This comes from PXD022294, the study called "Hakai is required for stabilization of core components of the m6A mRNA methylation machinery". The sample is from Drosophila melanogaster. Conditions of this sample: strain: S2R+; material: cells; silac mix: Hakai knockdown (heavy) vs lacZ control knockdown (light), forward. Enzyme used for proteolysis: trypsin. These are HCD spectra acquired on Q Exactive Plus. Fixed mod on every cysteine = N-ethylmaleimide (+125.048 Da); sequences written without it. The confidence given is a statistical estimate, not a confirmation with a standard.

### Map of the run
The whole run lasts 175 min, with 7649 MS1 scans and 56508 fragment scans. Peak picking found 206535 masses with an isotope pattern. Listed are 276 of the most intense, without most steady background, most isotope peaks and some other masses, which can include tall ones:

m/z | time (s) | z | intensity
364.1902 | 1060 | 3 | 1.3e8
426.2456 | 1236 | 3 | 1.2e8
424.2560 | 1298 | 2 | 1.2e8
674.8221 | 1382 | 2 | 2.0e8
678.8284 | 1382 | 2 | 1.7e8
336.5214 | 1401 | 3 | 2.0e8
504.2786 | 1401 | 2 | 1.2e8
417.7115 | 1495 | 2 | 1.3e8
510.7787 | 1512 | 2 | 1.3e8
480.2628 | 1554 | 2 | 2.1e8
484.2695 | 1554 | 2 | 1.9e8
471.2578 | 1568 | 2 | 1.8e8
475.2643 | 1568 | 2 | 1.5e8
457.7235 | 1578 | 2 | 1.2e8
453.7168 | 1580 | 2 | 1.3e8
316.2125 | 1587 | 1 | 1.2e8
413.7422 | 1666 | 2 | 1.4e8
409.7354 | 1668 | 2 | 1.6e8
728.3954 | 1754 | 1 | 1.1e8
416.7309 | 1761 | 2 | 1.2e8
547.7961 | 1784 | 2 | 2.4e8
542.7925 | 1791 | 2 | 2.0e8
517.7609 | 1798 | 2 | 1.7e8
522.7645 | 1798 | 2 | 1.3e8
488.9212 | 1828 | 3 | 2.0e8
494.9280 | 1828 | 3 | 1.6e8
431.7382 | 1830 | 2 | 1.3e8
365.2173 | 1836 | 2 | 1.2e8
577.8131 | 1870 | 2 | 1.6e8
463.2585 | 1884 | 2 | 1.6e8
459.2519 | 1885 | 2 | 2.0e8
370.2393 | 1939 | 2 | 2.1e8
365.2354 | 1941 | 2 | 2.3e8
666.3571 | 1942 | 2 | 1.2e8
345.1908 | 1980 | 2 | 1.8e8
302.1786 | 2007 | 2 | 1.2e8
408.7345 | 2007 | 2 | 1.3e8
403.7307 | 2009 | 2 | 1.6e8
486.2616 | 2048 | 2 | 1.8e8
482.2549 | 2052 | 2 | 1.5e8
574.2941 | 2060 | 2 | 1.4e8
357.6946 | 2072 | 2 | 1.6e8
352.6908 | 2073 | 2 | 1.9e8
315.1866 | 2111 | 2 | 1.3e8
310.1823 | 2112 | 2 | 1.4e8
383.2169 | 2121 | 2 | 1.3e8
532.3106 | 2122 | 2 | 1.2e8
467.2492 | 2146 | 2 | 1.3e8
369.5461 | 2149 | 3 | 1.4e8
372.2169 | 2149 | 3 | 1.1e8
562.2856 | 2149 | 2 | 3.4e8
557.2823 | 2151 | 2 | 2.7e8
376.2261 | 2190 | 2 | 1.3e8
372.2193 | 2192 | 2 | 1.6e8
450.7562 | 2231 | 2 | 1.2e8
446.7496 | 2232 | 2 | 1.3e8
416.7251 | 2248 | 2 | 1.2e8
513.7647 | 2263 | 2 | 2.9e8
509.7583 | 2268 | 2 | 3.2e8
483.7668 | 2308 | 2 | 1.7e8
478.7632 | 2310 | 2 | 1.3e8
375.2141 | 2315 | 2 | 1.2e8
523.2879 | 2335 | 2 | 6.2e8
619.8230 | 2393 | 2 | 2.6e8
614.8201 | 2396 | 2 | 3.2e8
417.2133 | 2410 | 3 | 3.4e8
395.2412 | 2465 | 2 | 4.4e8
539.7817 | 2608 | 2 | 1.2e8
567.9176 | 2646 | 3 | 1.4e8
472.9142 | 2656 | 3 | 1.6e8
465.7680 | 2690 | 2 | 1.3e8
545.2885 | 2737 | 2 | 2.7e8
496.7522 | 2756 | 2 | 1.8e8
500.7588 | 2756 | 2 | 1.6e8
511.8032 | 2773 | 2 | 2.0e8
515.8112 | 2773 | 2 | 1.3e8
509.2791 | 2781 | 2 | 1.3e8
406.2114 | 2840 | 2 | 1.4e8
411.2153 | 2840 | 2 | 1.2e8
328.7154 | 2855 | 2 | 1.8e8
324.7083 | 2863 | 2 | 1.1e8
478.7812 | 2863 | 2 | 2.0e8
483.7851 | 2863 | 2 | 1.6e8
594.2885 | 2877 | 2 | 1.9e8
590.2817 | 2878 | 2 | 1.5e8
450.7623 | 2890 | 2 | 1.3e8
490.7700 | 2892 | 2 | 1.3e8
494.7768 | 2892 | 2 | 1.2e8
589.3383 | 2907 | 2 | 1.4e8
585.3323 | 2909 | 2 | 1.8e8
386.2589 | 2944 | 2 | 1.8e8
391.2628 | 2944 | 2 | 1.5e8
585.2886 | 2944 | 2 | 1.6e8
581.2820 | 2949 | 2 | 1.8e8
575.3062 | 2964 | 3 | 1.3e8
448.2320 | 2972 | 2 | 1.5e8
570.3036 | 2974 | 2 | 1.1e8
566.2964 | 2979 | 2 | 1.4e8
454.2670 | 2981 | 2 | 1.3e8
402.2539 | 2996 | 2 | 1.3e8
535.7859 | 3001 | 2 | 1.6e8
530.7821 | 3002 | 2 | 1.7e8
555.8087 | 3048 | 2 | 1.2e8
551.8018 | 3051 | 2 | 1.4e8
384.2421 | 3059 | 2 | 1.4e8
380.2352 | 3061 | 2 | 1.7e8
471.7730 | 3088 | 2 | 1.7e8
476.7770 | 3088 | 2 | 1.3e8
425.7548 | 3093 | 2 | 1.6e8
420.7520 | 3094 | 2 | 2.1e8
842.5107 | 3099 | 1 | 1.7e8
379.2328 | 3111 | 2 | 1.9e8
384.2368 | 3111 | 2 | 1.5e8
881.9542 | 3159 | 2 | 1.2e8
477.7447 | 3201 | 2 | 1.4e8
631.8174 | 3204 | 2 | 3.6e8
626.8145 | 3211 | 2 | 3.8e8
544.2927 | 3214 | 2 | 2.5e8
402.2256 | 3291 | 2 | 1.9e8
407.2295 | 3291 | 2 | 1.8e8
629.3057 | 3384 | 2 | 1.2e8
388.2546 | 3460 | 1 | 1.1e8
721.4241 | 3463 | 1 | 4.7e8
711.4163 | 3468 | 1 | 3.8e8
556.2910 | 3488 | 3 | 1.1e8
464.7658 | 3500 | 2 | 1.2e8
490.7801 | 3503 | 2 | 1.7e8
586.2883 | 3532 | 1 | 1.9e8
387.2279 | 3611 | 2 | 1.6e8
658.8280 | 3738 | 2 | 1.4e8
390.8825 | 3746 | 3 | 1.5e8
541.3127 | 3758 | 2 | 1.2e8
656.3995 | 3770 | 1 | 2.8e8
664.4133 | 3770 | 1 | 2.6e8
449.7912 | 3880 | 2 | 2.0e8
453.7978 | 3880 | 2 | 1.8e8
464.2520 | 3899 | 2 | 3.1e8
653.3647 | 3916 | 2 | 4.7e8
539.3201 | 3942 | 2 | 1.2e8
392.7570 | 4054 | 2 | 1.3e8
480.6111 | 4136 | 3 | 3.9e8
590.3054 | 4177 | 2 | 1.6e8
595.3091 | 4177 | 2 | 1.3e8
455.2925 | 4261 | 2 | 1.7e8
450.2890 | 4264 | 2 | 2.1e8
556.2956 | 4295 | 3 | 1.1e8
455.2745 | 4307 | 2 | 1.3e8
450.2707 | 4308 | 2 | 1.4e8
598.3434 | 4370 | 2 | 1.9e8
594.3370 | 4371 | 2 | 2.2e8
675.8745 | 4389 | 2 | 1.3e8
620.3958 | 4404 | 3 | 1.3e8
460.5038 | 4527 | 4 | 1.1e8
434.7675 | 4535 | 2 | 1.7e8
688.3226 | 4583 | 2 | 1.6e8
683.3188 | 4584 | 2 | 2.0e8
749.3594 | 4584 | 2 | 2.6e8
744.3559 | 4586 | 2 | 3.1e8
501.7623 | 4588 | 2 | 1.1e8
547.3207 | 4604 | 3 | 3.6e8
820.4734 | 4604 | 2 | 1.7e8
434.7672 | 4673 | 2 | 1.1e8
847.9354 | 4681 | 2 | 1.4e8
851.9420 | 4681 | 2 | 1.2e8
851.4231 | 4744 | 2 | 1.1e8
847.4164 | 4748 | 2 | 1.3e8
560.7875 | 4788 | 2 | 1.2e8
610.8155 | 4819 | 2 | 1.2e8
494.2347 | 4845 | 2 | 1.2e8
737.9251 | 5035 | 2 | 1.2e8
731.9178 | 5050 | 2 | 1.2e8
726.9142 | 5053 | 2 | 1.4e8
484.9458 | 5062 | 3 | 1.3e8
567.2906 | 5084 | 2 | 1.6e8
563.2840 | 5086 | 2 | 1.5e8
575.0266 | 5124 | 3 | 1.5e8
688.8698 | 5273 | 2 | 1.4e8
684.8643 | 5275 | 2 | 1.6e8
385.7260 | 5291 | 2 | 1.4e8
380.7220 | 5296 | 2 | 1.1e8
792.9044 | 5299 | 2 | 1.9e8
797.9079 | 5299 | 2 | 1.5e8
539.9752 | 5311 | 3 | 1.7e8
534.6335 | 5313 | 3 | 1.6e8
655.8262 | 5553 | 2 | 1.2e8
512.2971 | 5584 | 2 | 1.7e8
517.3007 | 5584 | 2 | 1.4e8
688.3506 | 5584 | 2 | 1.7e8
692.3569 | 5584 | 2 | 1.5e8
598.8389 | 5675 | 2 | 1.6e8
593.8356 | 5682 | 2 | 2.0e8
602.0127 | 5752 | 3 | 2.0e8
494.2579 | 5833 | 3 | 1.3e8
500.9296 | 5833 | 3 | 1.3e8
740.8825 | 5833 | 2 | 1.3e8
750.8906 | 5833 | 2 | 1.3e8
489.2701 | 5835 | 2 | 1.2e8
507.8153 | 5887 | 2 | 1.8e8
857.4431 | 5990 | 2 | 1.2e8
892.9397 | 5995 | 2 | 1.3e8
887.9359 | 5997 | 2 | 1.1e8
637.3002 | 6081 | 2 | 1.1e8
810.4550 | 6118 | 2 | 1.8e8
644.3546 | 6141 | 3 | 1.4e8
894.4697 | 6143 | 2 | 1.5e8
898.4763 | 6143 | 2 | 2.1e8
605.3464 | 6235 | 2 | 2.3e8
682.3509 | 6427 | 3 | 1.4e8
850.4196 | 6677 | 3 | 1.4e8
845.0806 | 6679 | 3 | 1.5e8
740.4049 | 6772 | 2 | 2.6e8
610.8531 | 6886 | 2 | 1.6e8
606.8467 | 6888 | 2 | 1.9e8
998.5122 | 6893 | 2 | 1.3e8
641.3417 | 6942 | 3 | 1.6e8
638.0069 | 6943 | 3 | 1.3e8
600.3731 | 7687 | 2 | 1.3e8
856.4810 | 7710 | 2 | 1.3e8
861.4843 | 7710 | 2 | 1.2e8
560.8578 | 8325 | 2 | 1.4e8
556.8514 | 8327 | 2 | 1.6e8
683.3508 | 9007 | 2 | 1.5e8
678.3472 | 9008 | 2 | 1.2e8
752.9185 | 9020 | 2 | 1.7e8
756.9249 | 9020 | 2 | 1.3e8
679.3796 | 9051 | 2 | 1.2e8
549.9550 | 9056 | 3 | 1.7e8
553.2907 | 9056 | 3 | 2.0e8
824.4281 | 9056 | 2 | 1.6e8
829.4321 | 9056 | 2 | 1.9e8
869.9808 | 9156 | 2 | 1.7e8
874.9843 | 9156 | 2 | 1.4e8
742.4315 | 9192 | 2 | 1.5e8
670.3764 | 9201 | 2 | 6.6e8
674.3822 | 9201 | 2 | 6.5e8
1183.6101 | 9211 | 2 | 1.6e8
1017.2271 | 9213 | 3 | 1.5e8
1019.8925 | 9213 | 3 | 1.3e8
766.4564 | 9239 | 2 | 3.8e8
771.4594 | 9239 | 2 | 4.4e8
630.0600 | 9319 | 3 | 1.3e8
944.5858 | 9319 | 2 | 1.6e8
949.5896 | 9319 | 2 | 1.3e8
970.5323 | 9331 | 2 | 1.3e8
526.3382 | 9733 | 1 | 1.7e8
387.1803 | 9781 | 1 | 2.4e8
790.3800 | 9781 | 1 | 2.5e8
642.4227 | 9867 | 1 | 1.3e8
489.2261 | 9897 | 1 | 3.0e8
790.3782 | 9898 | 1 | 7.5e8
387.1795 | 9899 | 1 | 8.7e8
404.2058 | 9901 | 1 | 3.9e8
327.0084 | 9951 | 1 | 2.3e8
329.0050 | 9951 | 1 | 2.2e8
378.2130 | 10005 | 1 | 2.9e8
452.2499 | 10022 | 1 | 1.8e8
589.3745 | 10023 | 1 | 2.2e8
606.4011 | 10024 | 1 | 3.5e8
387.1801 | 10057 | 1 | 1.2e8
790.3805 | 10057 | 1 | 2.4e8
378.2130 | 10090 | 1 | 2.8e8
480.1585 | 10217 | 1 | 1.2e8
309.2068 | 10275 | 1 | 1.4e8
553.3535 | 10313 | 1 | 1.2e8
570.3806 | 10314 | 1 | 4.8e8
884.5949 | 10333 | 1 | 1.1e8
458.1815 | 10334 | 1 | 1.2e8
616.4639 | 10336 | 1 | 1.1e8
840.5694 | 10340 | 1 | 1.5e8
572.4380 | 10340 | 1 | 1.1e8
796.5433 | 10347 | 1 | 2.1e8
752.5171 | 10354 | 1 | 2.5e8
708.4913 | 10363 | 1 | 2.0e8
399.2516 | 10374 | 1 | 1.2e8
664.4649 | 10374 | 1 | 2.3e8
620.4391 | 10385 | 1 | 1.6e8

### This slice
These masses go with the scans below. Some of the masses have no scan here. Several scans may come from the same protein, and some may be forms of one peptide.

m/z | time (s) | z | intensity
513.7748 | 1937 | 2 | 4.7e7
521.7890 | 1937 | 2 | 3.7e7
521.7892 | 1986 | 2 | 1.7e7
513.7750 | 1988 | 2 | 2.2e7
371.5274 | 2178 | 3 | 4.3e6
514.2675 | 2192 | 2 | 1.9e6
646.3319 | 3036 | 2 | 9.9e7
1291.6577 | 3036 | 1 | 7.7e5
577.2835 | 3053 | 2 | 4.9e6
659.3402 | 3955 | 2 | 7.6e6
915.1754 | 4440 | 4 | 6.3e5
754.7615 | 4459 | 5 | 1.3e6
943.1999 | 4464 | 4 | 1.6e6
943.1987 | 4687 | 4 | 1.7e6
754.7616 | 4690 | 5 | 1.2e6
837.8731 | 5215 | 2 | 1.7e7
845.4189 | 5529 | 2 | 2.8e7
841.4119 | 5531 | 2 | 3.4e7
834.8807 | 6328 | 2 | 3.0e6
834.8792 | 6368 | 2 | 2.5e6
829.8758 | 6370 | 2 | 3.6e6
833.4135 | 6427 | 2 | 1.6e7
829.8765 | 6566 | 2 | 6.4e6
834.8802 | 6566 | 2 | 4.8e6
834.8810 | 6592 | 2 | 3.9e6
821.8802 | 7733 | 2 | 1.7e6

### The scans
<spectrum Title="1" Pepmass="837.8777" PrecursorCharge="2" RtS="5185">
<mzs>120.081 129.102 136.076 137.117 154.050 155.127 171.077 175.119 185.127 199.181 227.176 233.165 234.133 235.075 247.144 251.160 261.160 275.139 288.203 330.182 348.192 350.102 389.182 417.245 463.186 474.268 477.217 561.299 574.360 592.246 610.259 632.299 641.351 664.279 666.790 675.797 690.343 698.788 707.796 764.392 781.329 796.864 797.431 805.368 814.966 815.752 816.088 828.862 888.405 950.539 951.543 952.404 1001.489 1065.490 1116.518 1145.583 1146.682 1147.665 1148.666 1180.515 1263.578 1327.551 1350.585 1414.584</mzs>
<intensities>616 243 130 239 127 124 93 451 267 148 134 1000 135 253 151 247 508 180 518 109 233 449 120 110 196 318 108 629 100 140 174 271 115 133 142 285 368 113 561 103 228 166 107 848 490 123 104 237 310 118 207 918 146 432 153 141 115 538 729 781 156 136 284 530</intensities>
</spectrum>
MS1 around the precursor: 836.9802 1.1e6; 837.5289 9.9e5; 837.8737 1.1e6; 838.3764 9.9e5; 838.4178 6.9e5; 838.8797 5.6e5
Leading candidate: LFSM(ox)DLM(ox)DESGEIR, firm, 99%
What each peak is:
imm(F) 120.081
y1 175.119
a2 233.165
internal SM(ox) 235.075
b2 261.160
y2 288.203
b3-H2O 330.182
b3 348.192
internal SM(ox)D 350.102
y3 417.245
internal SM(ox)DL 463.186
y4 474.268
b4-H2O 477.217
y5 561.299
b5-H2O 592.246
b5 610.259
y11++ 664.279
y12-CH4SO++ 675.797
y6 690.343
y12-H2O++ 698.788
y12++ 707.796
y13++ 781.329
y7 805.368
precursor-H2O++ 828.862
y8-CH4SO 888.405
y8 952.404
y9-CH4SO 1001.489
y9 1065.490
y10-CH4SO 1116.518
y10 1180.515
y11 1327.551
y12-CH4SO 1350.585
y12 1414.584

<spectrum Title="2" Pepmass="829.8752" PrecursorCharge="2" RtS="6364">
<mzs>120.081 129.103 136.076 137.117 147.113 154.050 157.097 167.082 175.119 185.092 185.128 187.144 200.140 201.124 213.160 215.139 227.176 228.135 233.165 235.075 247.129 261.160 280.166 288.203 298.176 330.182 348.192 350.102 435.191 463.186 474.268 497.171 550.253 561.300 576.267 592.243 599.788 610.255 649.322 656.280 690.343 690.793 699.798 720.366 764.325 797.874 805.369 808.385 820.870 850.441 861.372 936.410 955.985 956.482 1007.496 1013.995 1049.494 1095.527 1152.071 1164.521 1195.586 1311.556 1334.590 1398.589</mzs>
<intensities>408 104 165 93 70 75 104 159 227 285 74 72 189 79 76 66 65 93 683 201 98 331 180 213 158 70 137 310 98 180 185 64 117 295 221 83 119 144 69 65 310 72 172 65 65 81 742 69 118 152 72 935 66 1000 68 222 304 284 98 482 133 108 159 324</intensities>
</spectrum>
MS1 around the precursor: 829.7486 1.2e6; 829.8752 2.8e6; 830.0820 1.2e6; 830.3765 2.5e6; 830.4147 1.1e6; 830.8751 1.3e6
Against scan 1, the neutral mass is about 16.01 Da lighter. Shared peaks include that scan's b3, b5, y1, y2, y4, y5, y6 and y7. Shifted by that mass, divided by the ion's charge: that scan's y8 to 936.410, y9 to 1049.494, y10 to 1164.521, y11 to 1311.556, y11++ to 656.280.
Leading candidate: LFSM(ox)DLMDESGEIR, firm, 99%
What each peak is:
imm(F) 120.081
y1 175.119
a2 233.165
internal SM(ox) 235.075
b2 261.160
y2 288.203
b3-H2O 330.182
b3 348.192
internal SM(ox)D 350.102
internal SM(ox)DL 463.186
y4 474.268
internal FSM(ox)D 497.171
y5 561.300
b5-H2O 592.243
b5 610.255
y11++ 656.280
y6 690.343
y12-H2O++ 690.793
y12++ 699.798
y13-H2O++ 764.325
precursor-CH4SO++ 797.874
y7 805.369
precursor-H2O++ 820.870
y8 936.410
y9 1049.494
y10 1164.521
y11 1311.556
y12-CH4SO 1334.590
y12 1398.589

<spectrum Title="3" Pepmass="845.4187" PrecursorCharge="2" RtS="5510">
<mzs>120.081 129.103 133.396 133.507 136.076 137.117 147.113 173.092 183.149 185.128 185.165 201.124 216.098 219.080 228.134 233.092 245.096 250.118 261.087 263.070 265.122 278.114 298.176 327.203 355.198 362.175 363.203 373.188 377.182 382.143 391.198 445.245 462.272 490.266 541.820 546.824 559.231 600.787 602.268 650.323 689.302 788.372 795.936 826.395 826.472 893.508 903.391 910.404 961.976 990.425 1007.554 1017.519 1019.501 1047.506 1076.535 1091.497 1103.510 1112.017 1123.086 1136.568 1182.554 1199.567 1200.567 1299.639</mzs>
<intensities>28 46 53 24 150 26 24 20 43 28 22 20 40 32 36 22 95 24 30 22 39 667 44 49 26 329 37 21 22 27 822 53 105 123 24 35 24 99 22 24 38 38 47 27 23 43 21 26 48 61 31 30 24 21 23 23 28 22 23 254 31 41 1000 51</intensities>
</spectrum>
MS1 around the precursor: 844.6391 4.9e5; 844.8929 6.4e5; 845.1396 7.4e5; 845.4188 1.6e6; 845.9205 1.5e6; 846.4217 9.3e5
Leading candidate: YNLVPISDVSGM(ox)ENK(+8), firm, 99%
What each peak is:
imm(Y) 136.076
y1-H2O 137.117
internal IS 201.124
internal NL 228.134
a2 250.118
b2-NH3 261.087
b2 278.114
internal PIS 298.176
internal NLV 327.203
a3 363.203
b3-H2O 373.188
b3 391.198
a4 462.272
b4 490.266
y11++ 600.787
y5 602.268
y12++ 650.323
y6 689.302
y7 788.372
y8 903.391
y9 990.425
y10 1103.510
y11-CH4SO 1136.568
y11-H2O 1182.554
y11 1200.567
y12 1299.639

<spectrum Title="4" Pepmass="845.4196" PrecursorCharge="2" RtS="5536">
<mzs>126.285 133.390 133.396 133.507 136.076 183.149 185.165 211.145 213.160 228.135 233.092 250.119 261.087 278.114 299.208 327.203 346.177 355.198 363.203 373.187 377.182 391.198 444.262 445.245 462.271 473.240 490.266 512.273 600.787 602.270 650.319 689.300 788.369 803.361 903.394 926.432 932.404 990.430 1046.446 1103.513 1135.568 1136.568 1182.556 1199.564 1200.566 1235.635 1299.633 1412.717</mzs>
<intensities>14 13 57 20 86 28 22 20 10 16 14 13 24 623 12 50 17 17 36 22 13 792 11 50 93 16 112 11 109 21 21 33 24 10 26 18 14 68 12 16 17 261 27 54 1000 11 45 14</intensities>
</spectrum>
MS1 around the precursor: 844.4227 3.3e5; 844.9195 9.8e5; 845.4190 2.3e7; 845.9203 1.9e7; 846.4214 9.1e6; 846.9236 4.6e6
Same precursor as scan 3 and at about the same time. Recurring here: scan 3's y7, y8, y9, y10, y11, y11++, y12 and y12++.
Leading candidate: YNLVPISDVSGM(ox)ENK(+8), firm, 99%
What each peak is:
imm(Y) 136.076
internal PI-CO 183.149
internal LV-CO 185.165
internal PI 211.145
internal LV 213.160
internal NL 228.135
a2 250.119
b2-NH3 261.087
b2 278.114
internal NLV 327.203
a3 363.203
b3-H2O 373.187
b3 391.198
a4 462.271
b4-NH3 473.240
b4 490.266
internal PISDV 512.273
y11++ 600.787
y5 602.270
y12++ 650.319
y6 689.300
y7 788.369
y8 903.394
y9-CH4SO 926.432
y9 990.430
y10 1103.513
y11-CH4SO 1136.568
y11-H2O 1182.556
y11 1200.566
y12-CH4SO 1235.635
y12 1299.633
y13 1412.717

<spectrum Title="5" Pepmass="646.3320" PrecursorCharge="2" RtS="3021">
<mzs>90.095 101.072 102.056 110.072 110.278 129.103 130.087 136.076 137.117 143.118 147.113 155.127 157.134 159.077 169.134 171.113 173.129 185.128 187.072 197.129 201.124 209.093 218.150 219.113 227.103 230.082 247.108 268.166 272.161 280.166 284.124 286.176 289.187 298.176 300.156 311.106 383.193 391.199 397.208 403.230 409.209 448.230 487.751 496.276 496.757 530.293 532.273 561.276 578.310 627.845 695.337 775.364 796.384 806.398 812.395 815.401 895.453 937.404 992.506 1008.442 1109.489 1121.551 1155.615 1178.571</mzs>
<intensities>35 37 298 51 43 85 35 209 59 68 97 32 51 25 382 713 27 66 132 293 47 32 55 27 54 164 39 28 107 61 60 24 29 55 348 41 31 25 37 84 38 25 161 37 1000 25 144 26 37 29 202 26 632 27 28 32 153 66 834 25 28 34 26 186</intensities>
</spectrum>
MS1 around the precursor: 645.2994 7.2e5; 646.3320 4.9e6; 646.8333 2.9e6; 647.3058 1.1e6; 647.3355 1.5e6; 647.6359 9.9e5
Leading candidate: IGEPVTYENAAK, firm, 99%
What each peak is:
imm(E) 102.056
y1-H2O 129.103
y1-NH3 130.087
imm(Y) 136.076
a2 143.118
y1 147.113
internal GE-CO 159.077
internal PV-CO 169.134
b2 171.113
internal GE 187.072
internal PV 197.129
y2-NH3 201.124
internal EP-H2O 209.093
y2 218.150
internal EP 227.103
a3 272.161
internal PVT-H2O 280.166
internal GEP 284.124
y3 289.187
internal PVT 298.176
b3 300.156
internal GEPV 383.193
b4 397.208
y4 403.230
y8++ 448.230
y9-H2O++ 487.751
b5 496.276
y9++ 496.757
y5 532.273
y10++ 561.276
y6 695.337
y7 796.384
y8 895.453
y9 992.506
y10 1121.551
y11 1178.571

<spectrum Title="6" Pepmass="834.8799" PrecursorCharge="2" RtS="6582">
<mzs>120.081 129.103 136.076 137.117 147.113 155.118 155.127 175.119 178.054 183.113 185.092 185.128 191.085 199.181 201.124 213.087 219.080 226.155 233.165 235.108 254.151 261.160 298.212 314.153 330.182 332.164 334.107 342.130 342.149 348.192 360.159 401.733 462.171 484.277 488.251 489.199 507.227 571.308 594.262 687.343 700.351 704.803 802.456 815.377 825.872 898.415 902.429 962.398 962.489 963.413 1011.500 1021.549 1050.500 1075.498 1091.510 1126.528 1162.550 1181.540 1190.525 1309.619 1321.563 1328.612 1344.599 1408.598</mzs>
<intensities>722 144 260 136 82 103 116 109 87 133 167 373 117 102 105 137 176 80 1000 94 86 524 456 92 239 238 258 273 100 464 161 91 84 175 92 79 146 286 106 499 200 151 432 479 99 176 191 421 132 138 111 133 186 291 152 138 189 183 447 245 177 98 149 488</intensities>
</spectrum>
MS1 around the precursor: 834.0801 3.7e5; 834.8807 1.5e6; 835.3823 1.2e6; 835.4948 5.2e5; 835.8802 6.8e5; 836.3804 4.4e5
Against scan 1, this peptide measures about 6.00 Da lighter. The peaks in common include that scan's b2 and b3. Moved by the same mass, divided by the ion's charge: that scan's y11 to 1321.563, y12 to 1408.598, y12++ to 704.803.
Leading candidate: LFSMDLM(ox)DESGEIR(+10), firm, 99%
What each peak is:
imm(F) 120.081
y1 185.128
internal SM-CO 191.085
internal SM 219.080
a2 233.165
internal FS 235.108
b2 261.160
y2 298.212
b3-H2O 330.182
internal SMD 334.107
b3 348.192
internal MDL 360.159
y4 484.277
y5 571.308
b5 594.262
y6 700.351
y12++ 704.803
y7 815.377
precursor-H2O++ 825.872
y8-CH4SO 898.415
y9-CH4SO 1011.500
y9 1075.498
y10-CH4SO 1126.528
y10 1190.525
y11 1321.563
y12-CH4SO 1344.599
y12 1408.598

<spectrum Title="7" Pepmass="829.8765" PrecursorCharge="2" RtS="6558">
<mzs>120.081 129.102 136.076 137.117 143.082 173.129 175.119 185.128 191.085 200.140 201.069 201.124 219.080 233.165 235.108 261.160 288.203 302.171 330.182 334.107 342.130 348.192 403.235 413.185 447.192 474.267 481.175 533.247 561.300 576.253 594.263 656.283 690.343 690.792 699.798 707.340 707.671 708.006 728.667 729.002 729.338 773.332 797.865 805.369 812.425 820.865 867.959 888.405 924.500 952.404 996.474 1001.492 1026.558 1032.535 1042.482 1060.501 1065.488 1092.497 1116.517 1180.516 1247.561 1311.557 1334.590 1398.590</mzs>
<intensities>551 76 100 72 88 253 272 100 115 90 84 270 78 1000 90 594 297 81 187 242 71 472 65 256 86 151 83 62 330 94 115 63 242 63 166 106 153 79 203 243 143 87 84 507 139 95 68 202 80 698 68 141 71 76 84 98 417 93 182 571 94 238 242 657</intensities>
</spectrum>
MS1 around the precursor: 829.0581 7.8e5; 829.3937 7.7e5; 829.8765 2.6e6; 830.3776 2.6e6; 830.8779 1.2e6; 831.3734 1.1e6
The same precursor as scan 2, but 3 min later. A modification may sit on another residue here, which would move the fragments between the two sites. Shared peaks include scan 2's y4, y5, y6, y7, y11, y11++, y12 and y12++.
Leading candidate: LFSMDLM(ox)DESGEIR, firm, 99%
What each peak is:
imm(F) 120.081
y1 175.119
internal SM-CO 191.085
internal SM-H2O 201.069
internal SM 219.080
a2 233.165
internal FS 235.108
b2 261.160
y2 288.203
b3-H2O 330.182
internal SMD 334.107
b3 348.192
internal SMDL 447.192
y4 474.267
internal FSMD 481.175
y9++ 533.247
y5 561.300
b5-H2O 576.253
b5 594.263
y11++ 656.283
y6 690.343
y12-H2O++ 690.792
y12++ 699.798
b6 707.340
y13++ 773.332
y7 805.369
precursor-H2O++ 820.865
y8-CH4SO 888.405
y8 952.404
y9-CH4SO 1001.492
y9 1065.488
y10-CH4SO 1116.517
y10 1180.516
y11-CH4SO 1247.561
y11 1311.557
y12-CH4SO 1334.590
y12 1398.590

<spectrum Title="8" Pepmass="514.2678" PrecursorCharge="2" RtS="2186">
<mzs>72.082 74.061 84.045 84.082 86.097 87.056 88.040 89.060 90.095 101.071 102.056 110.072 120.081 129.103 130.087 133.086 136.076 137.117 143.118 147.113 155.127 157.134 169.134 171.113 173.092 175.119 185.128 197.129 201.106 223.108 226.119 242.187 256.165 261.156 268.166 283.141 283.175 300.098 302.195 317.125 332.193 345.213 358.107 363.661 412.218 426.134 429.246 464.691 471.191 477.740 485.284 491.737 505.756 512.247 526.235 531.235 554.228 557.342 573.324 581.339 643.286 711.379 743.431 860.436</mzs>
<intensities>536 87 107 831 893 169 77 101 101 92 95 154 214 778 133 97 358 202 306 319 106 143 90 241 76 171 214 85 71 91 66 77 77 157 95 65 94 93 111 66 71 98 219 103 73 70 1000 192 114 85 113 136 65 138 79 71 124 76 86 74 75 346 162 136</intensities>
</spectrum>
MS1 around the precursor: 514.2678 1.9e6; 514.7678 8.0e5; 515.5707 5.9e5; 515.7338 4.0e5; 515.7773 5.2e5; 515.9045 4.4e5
Leading candidate: CQ(deam)LKPANK, firm, 99%
What each peak is:
imm(K-NH3) 84.082
imm(L/I) 86.097
imm(N) 87.056
y1-H2O 129.103
y1-NH3 130.087
y1 147.113
y2 261.156
internal PAN 283.141
y3 332.193
b2 358.107
y4-NH3 412.218
y4 429.246
b3 471.191
precursor-NH3++ 505.756
y5 557.342

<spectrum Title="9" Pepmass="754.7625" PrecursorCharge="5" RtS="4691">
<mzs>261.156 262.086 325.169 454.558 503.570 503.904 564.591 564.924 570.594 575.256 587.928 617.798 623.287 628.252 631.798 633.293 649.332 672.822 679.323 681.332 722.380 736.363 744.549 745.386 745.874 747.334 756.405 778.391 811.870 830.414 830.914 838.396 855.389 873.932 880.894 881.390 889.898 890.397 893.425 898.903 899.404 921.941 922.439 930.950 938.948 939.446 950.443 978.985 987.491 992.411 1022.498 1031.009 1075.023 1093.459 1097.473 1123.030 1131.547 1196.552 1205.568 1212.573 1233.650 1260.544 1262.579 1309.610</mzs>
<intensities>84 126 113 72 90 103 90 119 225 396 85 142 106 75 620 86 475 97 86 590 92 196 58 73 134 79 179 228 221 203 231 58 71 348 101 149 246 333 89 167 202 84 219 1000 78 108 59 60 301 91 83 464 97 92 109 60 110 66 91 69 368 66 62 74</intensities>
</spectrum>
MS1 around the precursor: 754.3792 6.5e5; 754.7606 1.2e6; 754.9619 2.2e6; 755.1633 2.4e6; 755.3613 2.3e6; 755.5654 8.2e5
Leading candidate: KEPSHNNNNNIVM(ox)NSSINSGMTHPISSLSPYQNK, good, 90%
What each peak is:
y2 261.156
internal M(ox)N 262.086
y5++ 325.169
b12+++ 454.558
b13+++ 503.570
b13+++ isotope 503.904
b15+++ 570.594
b10++ 575.256
b11-NH3++ 623.287
b11++ 631.798
y5 649.332
b12-NH3++ 672.822
b12++ 681.332
y6 736.363
b14++ 811.870
y15++ 830.414
y15++ isotope 830.914
b15++ 855.389
y16++ 873.932
b16-H2O++ 889.898
b16-NH3++ 890.397
b16++ 898.903
b16++ isotope 899.404
y17-H2O++ 921.941
y17-NH3++ 922.439
y17++ 930.950
y18-NH3++ 978.985
y18++ 987.491
y19-NH3++ 1022.498
y19++ 1031.009
y21-NH3++ 1123.030
y21++ 1131.547
y22-NH3++ 1196.552
y11 1233.650
b23-NH3++ 1260.544
b11 1262.579

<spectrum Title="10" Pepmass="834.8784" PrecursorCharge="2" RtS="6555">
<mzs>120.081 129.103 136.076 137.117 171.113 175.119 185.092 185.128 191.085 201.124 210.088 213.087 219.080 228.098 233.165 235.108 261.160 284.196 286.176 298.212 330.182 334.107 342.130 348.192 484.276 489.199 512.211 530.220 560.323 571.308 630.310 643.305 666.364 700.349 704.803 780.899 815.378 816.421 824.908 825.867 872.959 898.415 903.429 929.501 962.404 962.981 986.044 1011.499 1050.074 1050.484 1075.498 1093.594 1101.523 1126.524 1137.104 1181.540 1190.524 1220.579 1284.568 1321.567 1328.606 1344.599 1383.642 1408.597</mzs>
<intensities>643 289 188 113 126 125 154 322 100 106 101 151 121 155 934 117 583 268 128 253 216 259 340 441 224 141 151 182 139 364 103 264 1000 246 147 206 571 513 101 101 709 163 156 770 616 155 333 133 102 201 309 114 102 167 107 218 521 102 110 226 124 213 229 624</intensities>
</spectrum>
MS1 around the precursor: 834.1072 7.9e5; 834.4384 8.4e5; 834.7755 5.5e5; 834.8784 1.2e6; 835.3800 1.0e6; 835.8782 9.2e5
The same precursor as scan 6 and at about the same time. Recurring here: scan 6's y5, y6, y7, y9, y10, y11, y12 and y12++.
Leading candidate: LFSMDLM(ox)DESGEIR(+10), firm, 99%
What each peak is:
imm(F) 120.081
y1 185.128
internal SM-CO 191.085
internal SM 219.080
a2 233.165
internal FS 235.108
b2 261.160
y2 298.212
b3-H2O 330.182
internal SMD 334.107
b3 348.192
y4 484.276
y5 571.308
y6 700.349
y12++ 704.803
y7 815.378
precursor-H2O++ 825.867
y8-CH4SO 898.415
y9-CH4SO 1011.499
y9 1075.498
y10-CH4SO 1126.524
y10 1190.524
y11 1321.567
y12-CH4SO 1344.599
y12 1408.597

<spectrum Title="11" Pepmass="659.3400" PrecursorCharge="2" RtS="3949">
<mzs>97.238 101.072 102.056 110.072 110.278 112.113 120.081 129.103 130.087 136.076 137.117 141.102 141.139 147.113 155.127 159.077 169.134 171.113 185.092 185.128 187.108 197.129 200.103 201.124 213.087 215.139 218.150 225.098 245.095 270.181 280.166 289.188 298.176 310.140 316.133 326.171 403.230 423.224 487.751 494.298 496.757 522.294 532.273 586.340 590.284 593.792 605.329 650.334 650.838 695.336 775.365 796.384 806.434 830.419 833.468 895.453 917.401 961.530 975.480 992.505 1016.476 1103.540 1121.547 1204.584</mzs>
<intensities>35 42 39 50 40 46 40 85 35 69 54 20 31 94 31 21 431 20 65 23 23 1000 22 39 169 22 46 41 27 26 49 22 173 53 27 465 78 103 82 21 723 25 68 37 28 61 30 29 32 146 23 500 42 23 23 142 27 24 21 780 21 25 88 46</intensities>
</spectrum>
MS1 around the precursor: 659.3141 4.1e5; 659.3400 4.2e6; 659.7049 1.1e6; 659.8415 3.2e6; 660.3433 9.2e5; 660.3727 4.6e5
Against scan 5, the neutral mass is about 26.02 Da heavier. Recurring here: scan 5's y4, y5, y6, y7, y8, y9, y9++ and y10. Shifted by that mass: scan 5's b2 to 197.129, b3 to 326.171, b4 to 423.224, b5 to 522.294.
Leading candidate: (+26)-IGEPVTYENAAK, fair, 70% or something else, speculative, 30%
What each peak is:
imm(E) 102.056
a1 112.113
y1-H2O 129.103
y1-NH3 130.087
imm(Y) 136.076
y1 147.113
a2 169.134
b2 197.129
y2-NH3 201.124
y2 218.150
y3 289.188
a3 298.176
b3 326.171
y4 403.230
b4 423.224
y9-H2O++ 487.751
a5 494.298
y9++ 496.757
b5 522.294
y5 532.273
internal PVTYE 590.284
b6-H2O 605.329
precursor-H2O++ 650.334
precursor-H2O++ isotope 650.838
y6 695.336
y7 796.384
y8 895.453
y9-NH3 975.480
y9 992.505
y10-H2O 1103.540
y10 1121.547

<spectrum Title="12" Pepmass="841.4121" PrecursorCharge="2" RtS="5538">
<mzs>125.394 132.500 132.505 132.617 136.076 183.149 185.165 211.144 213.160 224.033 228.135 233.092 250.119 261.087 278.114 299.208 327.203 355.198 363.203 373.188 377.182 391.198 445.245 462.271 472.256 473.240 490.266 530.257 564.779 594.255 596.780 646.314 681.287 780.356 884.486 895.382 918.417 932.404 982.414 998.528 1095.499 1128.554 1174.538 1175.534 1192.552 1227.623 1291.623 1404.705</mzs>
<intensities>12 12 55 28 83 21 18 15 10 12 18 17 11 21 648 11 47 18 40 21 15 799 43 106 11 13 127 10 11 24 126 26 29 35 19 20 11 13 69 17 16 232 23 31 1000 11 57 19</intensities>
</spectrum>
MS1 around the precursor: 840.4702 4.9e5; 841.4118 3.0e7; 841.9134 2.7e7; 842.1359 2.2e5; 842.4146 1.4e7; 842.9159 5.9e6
Compared with scan 3, this peptide measures about 8.01 Da lighter. Recurring here: scan 3's b2, b3 and b4. Shifted by that mass: that scan's y5 to 594.255, y6 to 681.287, y7 to 780.356, y8 to 895.382, y9 to 982.414.
Leading candidate: YNLVPISDVSGM(ox)ENK, firm, 99%
What each peak is:
imm(Y) 136.076
internal PI-CO 183.149
internal LV-CO 185.165
internal PI 211.144
internal LV 213.160
internal NL 228.135
a2 250.119
b2-NH3 261.087
b2 278.114
internal NLV 327.203
a3 363.203
b3-H2O 373.188
b3 391.198
a4 462.271
b4-H2O 472.256
b4-NH3 473.240
b4 490.266
y5-CH4SO 530.257
y11-CH4SO++ 564.779
y5 594.255
y11++ 596.780
y12++ 646.314
y6 681.287
y7 780.356
y8 895.382
y9-CH4SO 918.417
y9 982.414
y10 1095.499
b11-NH3 1128.554
y11-H2O 1174.538
y11-NH3 1175.534
y11 1192.552
y12-CH4SO 1227.623
y12 1291.623
y13 1404.705

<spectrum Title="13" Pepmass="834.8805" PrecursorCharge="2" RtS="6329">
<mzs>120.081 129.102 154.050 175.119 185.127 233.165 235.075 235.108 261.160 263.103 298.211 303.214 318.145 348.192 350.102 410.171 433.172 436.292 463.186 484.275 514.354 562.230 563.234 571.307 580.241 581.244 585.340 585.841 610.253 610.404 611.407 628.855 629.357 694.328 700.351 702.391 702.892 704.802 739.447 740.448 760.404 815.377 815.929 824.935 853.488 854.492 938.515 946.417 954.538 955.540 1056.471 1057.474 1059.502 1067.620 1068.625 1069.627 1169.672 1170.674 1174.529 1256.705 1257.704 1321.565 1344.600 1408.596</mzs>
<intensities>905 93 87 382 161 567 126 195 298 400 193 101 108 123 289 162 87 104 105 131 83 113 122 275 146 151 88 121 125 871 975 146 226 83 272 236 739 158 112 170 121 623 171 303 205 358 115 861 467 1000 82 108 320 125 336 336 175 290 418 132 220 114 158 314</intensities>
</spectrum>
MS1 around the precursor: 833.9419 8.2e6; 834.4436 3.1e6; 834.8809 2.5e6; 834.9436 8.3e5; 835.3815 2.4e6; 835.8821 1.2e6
The same precursor as scan 6, but 4 min earlier. A modification may sit on another residue here, which would move the fragments between the two sites. Shared peaks include that scan's y2, y4, y5, y6, y7, y11, y12 and y12++.
Leading candidate: LFSM(ox)DLMDESGEIR(+10), firm, 99%
What each peak is:
imm(F) 120.081
y1 185.127
a2 233.165
b2 261.160
y2 298.211
b3 348.192
internal SM(ox)D 350.102
internal SM(ox)DL 463.186
y4 484.275
y5 571.307
b5 610.253
y6 700.351
y12++ 704.802
y7 815.377
y8 946.417
y9 1059.502
y10 1174.529
y11 1321.565
y12-CH4SO 1344.600
y12 1408.596

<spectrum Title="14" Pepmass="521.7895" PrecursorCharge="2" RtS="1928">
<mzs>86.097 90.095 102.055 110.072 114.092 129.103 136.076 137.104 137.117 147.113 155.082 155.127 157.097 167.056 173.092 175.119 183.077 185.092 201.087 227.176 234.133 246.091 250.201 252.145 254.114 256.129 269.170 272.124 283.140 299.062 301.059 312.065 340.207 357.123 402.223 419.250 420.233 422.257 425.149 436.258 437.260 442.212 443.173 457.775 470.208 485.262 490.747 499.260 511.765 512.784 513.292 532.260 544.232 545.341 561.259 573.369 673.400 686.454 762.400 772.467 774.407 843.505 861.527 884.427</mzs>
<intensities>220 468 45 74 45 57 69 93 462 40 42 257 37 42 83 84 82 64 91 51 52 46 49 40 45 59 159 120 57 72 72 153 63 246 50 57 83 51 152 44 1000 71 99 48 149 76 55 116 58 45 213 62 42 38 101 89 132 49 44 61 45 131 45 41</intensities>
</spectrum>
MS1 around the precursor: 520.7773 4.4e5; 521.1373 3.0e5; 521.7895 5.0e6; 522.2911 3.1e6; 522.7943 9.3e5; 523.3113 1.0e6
Leading candidate: CQLK(+8)PANK(+8), firm, 99%
What each peak is:
imm(L/I) 86.097
y1-H2O 137.117
y1 155.127
y2-NH3 252.145
y2 269.170
internal PAN 283.140
y3 340.207
b2 357.123
y4-H2O 419.250
y4-NH3 420.233
y4 437.260
a3 442.212
b3 470.208
precursor-H2O++ 512.784
y5 573.369
y6 686.454
b6 774.407

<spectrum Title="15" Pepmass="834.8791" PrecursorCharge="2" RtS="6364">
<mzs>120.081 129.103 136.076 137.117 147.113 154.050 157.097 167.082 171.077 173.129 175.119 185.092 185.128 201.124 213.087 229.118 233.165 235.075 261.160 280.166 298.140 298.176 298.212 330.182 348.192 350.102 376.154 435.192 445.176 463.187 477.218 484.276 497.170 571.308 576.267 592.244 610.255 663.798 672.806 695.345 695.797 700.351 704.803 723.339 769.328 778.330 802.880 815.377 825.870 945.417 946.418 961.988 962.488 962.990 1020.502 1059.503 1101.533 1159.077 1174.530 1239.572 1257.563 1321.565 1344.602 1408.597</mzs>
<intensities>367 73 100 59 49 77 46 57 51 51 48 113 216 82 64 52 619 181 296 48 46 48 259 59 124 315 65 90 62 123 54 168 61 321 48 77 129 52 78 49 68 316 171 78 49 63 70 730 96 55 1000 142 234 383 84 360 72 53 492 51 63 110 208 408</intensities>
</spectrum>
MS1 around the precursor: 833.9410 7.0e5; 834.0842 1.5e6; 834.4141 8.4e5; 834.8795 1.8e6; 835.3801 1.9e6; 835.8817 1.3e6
Same precursor as scan 10, but 3 min earlier. A modification may sit on another residue here, which would move the fragments between the two sites. The peaks in common include that scan's y2, y4, y5, y6, y7, y11, y12 and y12++.
Leading candidate: LFSM(ox)DLMDESGEIR(+10), firm, 99%
What each peak is:
imm(F) 120.081
y1 185.128
internal DL-CO 201.124
internal DL 229.118
a2 233.165
internal SM(ox) 235.075
b2 261.160
y2 298.212
b3-H2O 330.182
b3 348.192
internal SM(ox)D 350.102
internal M(ox)DL 376.154
internal SM(ox)DL 463.187
b4-H2O 477.218
y4 484.276
internal FSM(ox)D 497.170
y5 571.308
b5-H2O 592.244
b5 610.255
y12-CH4SO++ 672.806
a6 695.345
y12-H2O++ 695.797
y6 700.351
y12++ 704.803
b6 723.339
y13-H2O++ 769.328
y13++ 778.330
precursor-CH4SO++ 802.880
y7 815.377
precursor-H2O++ 825.870
y8 946.418
y9 1059.503
y10 1174.530
y11-CH4SO 1257.563
y11 1321.565
y12-CH4SO 1344.602
y12 1408.597

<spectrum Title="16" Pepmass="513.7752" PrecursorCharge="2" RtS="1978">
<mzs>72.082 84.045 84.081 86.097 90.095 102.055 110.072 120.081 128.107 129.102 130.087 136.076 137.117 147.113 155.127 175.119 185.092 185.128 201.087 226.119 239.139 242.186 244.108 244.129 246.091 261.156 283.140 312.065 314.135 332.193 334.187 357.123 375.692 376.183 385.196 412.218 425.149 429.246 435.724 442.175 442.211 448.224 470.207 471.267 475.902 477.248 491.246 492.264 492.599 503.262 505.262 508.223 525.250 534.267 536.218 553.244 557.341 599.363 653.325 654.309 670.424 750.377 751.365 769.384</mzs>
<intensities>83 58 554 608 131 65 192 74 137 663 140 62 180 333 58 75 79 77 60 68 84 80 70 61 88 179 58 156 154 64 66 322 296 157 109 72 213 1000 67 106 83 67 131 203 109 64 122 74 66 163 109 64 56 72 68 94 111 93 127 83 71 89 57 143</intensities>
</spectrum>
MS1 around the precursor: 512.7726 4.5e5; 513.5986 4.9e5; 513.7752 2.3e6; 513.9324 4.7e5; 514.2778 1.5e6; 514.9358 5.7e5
Relative to scan 8, this peptide measures about 0.99 Da lighter. Shared peaks include scan 8's y1, y2, y3, y4 and y5. Shifted by that mass: scan 8's b2 to 357.123, b3 to 470.207.
Leading candidate: CQLKPANK, firm, 99%
What each peak is:
imm(Q-NH3) 84.045
imm(K-NH3) 84.081
imm(L/I) 86.097
y1-H2O 129.102
y1-NH3 130.087
y1 147.113
y2-NH3 244.129
y2 261.156
internal PAN 283.140
y3 332.193
b2 357.123
y4-NH3 412.218
y4 429.246
a3 442.211
b3 470.207
precursor-NH3++ 505.262
y5 557.341
y6 670.424

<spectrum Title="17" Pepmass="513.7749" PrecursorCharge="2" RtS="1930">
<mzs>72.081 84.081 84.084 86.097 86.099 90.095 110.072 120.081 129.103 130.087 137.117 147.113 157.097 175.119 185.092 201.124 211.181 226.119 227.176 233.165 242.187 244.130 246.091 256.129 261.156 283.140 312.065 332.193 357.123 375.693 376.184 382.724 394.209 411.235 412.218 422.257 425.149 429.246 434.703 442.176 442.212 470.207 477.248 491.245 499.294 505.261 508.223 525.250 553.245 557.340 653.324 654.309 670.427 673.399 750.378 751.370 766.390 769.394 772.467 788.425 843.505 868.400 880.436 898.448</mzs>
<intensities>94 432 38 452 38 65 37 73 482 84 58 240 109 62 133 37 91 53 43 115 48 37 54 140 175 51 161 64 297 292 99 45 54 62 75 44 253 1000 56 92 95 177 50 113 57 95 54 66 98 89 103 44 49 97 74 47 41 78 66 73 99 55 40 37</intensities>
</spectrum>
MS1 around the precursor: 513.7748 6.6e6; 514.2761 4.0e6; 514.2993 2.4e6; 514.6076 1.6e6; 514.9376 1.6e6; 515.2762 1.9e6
Same precursor as scan 16. Recurring here: that scan's b2, b3, y1, y2, y3, y4, y5 and y6.
Leading candidate: CQLKPANK, firm, 99%
What each peak is:
imm(K-NH3) 84.081
imm(L/I) 86.097
y1-H2O 129.103
y1-NH3 130.087
y1 147.113
y2-NH3 244.130
y2 261.156
internal PAN 283.140
y3 332.193
b2 357.123
y4-H2O 411.235
y4-NH3 412.218
y4 429.246
a3 442.212
b3 470.207
precursor-NH3++ 505.261
y5 557.340
y6 670.427
b6 766.390
b7 880.436

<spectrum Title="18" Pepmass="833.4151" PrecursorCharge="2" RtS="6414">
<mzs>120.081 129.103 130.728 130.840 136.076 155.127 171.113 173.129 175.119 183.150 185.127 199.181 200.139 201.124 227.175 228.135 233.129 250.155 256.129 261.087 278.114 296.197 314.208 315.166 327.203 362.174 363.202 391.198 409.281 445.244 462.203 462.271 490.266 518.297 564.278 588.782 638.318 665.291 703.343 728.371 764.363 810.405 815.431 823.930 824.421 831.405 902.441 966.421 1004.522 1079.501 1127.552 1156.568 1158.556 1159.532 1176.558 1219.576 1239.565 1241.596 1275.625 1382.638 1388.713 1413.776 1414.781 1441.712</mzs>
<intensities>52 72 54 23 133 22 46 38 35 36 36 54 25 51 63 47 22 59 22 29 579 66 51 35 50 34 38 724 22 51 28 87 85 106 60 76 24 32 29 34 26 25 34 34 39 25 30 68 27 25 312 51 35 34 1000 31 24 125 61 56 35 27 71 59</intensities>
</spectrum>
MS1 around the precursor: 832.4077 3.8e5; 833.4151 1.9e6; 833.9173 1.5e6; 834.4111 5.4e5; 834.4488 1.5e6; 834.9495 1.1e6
Relative to scan 12, this peptide measures about 15.99 Da lighter. Shared peaks include scan 12's b2, b3 and b4. Moved by the same mass: that scan's y6 to 665.291, y7 to 764.363, y9 to 966.421, y10 to 1079.501, y11 to 1176.558.
Leading candidate: YNLVPISDVSGMENK, firm, 99%
What each peak is:
y1-H2O 129.103
imm(Y) 136.076
internal IS-CO 173.129
internal NL-CO 200.139
internal IS 201.124
internal NL 228.135
b2-NH3 261.087
b2 278.114
internal NLV 327.203
a3 363.202
b3 391.198
a4 462.271
b4 490.266
y11++ 588.782
y12++ 638.318
y6 665.291
y7 764.363
y9 966.421
y10 1079.501
y11-H2O 1158.556
y11-NH3 1159.532
y11 1176.558
y12 1275.625
y13 1388.713

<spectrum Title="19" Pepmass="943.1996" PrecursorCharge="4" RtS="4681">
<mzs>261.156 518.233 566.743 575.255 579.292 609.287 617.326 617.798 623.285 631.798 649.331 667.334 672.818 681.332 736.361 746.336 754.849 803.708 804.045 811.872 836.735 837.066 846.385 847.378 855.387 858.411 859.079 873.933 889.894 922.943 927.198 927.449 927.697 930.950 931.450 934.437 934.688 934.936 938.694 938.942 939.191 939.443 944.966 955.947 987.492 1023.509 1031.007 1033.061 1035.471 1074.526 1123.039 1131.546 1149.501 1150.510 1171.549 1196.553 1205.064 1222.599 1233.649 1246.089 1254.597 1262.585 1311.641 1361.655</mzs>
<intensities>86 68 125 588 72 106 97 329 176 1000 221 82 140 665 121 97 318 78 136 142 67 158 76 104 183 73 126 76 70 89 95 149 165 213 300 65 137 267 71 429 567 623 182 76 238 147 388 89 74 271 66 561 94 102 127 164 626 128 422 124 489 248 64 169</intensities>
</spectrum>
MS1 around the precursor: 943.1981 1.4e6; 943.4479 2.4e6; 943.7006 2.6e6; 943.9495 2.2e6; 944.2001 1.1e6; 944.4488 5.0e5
Same neutral mass as scan 9, in a different charge state and at about the same time. The peaks in common include that scan's y5, y6, y11, y16++, y17++, y18++, y19++ and y21++.
Leading candidate: KEPSHNNNNNIVM(ox)NSSINSGMTHPISSLSPYQNK, firm, 99%
What each peak is:
y2 261.156
b9++ 518.233
b10-NH3++ 566.743
b10++ 575.255
b5 579.292
y11++ 617.326
b11-NH3++ 623.285
b11++ 631.798
y5 649.331
b12-NH3++ 672.818
b12++ 681.332
y6 736.361
b13-NH3++ 746.336
b13++ 754.849
y22+++ 803.708
y22+++ isotope 804.045
b14++ 811.872
y23+++ 836.735
y23+++ isotope 837.066
b23+++ 846.385
b15++ 855.387
y16++ 873.933
b16-H2O++ 889.894
precursor-CH4SO++++ 927.198
precursor-CH4SO++++ isotope 927.449
precursor-CH4SO++++ 2nd isotope 927.697
y17++ 930.950
y17++ isotope 931.450
precursor-H2O++++ 938.694
precursor-NH3++++ 938.942
precursor-NH3++++ isotope 939.191
precursor-NH3++++ 2nd isotope 939.443
y18++ 987.492
y9 1023.509
y19++ 1031.007
y20++ 1074.526
y21-NH3++ 1123.039
y21++ 1131.546
b10 1149.501
b10 isotope 1150.510
y32+++ 1171.549
y22-NH3++ 1196.553
y22++ 1205.064
y23-CH4SO++ 1222.599
y11 1233.649
y23-NH3++ 1246.089
y23++ 1254.597
b11 1262.585
b12 1361.655

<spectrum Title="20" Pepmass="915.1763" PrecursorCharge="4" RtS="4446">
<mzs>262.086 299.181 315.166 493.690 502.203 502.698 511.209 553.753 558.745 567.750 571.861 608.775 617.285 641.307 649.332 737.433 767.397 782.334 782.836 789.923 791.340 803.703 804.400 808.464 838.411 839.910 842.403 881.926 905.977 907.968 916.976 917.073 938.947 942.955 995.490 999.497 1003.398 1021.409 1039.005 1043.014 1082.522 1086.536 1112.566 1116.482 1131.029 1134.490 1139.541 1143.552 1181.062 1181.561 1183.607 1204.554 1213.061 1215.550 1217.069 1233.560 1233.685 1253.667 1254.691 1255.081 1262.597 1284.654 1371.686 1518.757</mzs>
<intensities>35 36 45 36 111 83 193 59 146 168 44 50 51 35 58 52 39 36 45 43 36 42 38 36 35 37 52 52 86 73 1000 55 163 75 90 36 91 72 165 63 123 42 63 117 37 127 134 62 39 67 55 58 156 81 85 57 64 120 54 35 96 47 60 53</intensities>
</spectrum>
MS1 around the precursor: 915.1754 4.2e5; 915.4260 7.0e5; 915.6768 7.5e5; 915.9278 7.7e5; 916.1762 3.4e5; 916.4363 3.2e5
Leading candidate: EPSHNNNNNIVM(ox)NSSINSGM(ox)THPISSLSPYQNK, good, 90%
What each peak is:
internal M(ox)N 262.086
internal SIN 315.166
b9-H2O++ 502.203
b9-NH3++ 502.698
b9++ 511.209
b10-H2O++ 558.745
b10++ 567.750
b11-NH3++ 608.775
b11++ 617.285
y5 649.332
b14-H2O++ 782.334
b14-H2O++ isotope 782.836
b14++ 791.340
y15++ 838.411
y16++ 881.926
y17++ 938.947
y18++ 995.490
b9-H2O 1003.398
b9 1021.409
y19++ 1039.005
y20++ 1082.522
b10-H2O 1116.482
y21-NH3++ 1131.029
b10 1134.490
y21++ 1139.541
y22-CH4SO++ 1181.062
y22-CH4SO++ isotope 1181.561
y22-NH3++ 1204.554
y22++ 1213.061
b11-H2O 1215.550
b11 1233.560
y23++ 1262.597

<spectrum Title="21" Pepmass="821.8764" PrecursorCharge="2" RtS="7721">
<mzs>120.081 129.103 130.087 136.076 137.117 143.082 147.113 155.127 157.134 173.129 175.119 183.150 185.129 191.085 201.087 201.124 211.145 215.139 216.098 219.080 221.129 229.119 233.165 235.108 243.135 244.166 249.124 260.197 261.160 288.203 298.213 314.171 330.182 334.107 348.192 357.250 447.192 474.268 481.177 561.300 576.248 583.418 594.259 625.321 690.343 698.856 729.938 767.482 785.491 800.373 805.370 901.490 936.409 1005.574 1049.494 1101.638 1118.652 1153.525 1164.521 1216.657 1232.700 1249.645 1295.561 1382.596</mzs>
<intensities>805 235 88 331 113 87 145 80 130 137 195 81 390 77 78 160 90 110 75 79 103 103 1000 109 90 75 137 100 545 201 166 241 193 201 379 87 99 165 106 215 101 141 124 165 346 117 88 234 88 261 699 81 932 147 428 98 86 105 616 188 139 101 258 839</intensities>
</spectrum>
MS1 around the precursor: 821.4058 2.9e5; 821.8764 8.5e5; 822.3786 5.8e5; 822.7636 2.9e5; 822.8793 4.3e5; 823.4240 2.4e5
Relative to scan 2, this peptide measures about 16.00 Da lighter. Recurring here: scan 2's y2, y4, y5, y6, y7, y8, y9 and y10. Moved by the same mass: that scan's b5 to 594.259, y11 to 1295.561, y12 to 1382.596.
Leading candidate: LFSMDLMDESGEIR, firm, 99%
What each peak is:
imm(F) 120.081
y1 175.119
internal SM-CO 191.085
internal DL-CO 201.124
internal EI-CO 215.139
internal SM 219.080
internal DL 229.119
a2 233.165
internal FS 235.108
internal EI 243.135
b2 261.160
y2 288.203
b3-H2O 330.182
internal SMD 334.107
b3 348.192
internal SMDL 447.192
y4 474.268
internal FSMD 481.177
y5 561.300
b5-H2O 576.248
b5 594.259
y6 690.343
y7 805.370
y8 936.409
y9 1049.494
y10 1164.521
y11 1295.561
y12 1382.596

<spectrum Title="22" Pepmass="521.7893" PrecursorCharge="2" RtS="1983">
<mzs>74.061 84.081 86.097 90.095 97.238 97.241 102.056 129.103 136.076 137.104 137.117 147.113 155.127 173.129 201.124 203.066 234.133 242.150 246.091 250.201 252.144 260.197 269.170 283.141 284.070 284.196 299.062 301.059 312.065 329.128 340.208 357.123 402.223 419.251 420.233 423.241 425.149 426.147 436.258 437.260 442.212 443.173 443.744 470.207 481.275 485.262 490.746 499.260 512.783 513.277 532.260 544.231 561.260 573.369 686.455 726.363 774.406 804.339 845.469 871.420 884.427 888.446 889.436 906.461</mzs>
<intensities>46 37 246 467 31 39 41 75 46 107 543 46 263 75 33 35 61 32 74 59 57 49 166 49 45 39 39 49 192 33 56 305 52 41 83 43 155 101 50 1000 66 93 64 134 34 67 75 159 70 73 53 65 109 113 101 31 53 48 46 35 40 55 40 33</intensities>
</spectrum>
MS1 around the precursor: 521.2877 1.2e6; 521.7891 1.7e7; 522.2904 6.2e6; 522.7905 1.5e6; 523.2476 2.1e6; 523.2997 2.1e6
Same precursor as scan 14. Recurring here: scan 14's b3, b6, y1, y2, y3, y4, y5 and y6.
Leading candidate: CQLK(+8)PANK(+8), firm, 99%
What each peak is:
imm(L/I) 86.097
y1-H2O 137.117
y1 155.127
internal QL 242.150
internal LK(+8) 250.201
y2-NH3 252.144
y2 269.170
internal PAN 283.141
a2 329.128
y3 340.208
b2 357.123
y4-H2O 419.251
y4-NH3 420.233
y4 437.260
a3 442.212
b3 470.207
precursor-H2O++ 512.783
precursor-NH3++ 513.277
y5 573.369
y6 686.455
b6 774.406
b7-NH3 871.420
b7 888.446

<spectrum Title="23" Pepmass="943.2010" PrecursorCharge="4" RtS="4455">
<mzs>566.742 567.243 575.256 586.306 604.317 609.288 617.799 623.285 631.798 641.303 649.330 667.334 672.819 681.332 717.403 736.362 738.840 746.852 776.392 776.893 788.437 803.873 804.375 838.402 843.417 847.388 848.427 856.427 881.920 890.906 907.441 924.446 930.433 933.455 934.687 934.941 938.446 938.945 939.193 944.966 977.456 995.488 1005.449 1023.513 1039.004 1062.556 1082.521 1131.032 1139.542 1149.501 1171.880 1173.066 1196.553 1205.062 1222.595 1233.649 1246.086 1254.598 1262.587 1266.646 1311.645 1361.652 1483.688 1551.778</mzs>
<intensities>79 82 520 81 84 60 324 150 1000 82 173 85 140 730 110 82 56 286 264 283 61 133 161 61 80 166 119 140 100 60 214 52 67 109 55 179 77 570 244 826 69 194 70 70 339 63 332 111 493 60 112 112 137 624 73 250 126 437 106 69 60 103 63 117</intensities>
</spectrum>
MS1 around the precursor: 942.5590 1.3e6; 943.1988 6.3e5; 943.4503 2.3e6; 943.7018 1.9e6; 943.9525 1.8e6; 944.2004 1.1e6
Same neutral mass as scan 9, in a different charge state, but 4 min earlier. A modification may sit on another residue here, which would move the fragments between the two sites. The peaks in common include that scan's b10++, b11, b11++, b12++, y5, y6 and y11.
Leading candidate: KEPSHNNNNNIVMNSSINSGM(ox)THPISSLSPYQNK, good, 90%
What each peak is:
b10-NH3++ 566.742
b10-NH3++ isotope 567.243
b10++ 575.256
b11-NH3++ 623.285
b11++ 631.798
y5 649.330
b12-NH3++ 672.819
b12++ 681.332
y6 736.362
b13++ 746.852
b14++ 803.873
b14++ isotope 804.375
y15++ 838.402
b15++ 847.388
y16++ 881.920
b16++ 890.906
y17-NH3++ 930.433
b17-H2O++ 938.446
y17++ 938.945
y18++ 995.488
y9 1023.513
y19++ 1039.004
y20++ 1082.521
y21-NH3++ 1131.032
y21++ 1139.542
b10 1149.501
y22-CH4SO++ 1173.066
y22-NH3++ 1196.553
y22++ 1205.062
y23-CH4SO++ 1222.595
y11 1233.649
y23-NH3++ 1246.086
y23++ 1254.598
b11 1262.587
b12 1361.652

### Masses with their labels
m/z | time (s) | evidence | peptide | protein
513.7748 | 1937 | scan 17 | CQLKPANK | RPA1
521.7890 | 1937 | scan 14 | CQLK(+8)PANK(+8) | RPA1
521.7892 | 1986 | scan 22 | CQLK(+8)PANK(+8) | RPA1
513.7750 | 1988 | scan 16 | CQLKPANK | RPA1
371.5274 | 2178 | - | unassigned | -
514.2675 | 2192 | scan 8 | CQ(deam)LKPANK | RPA1
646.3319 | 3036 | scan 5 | IGEPVTYENAAK | RPA1
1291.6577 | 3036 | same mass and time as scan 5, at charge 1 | IGEPVTYENAAK | RPA1
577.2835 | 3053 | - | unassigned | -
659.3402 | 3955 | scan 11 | (+26)-IGEPVTYENAAK (uncertain) | RPA1, if the peptide is right
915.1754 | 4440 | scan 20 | EPSHNNNNNIVM(ox)NSSINSGM(ox)THPISSLSPYQNK | RPA1
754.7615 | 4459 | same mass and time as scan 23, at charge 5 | KEPSHNNNNNIVMNSSINSGM(ox)THPISSLSPYQNK | RPA1
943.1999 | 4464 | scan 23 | KEPSHNNNNNIVMNSSINSGM(ox)THPISSLSPYQNK | RPA1
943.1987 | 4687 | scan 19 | KEPSHNNNNNIVM(ox)NSSINSGMTHPISSLSPYQNK | RPA1
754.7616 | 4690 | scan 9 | KEPSHNNNNNIVM(ox)NSSINSGMTHPISSLSPYQNK | RPA1
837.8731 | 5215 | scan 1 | LFSM(ox)DLM(ox)DESGEIR | RPA1
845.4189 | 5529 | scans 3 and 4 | YNLVPISDVSGM(ox)ENK(+8) | RPA1
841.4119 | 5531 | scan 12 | YNLVPISDVSGM(ox)ENK | RPA1
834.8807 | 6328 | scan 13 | LFSM(ox)DLMDESGEIR(+10) | RPA1
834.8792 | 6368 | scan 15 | LFSM(ox)DLMDESGEIR(+10) | RPA1
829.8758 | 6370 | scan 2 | LFSM(ox)DLMDESGEIR | RPA1
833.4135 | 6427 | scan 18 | YNLVPISDVSGMENK | RPA1
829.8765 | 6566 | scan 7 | LFSMDLM(ox)DESGEIR | RPA1
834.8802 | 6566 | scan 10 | LFSMDLM(ox)DESGEIR(+10) | RPA1
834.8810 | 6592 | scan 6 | LFSMDLM(ox)DESGEIR(+10) | RPA1
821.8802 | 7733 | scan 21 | LFSMDLMDESGEIR | RPA1

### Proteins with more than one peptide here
- Scans 1, 2, 3, 4, 5, 6, 7, 8, 9, 10, 12, 13, 14, 15, 16, 17, 18, 19, 20, 21, 22 and 23: 6 peptides of Replication protein A 70 kDa DNA-binding subunit (RPA1, Q24492). These scans cover residues 115-126, 145-178, 203-216, 242-249 and 284-298 of its 603 residues. Scan 11 may belong here too.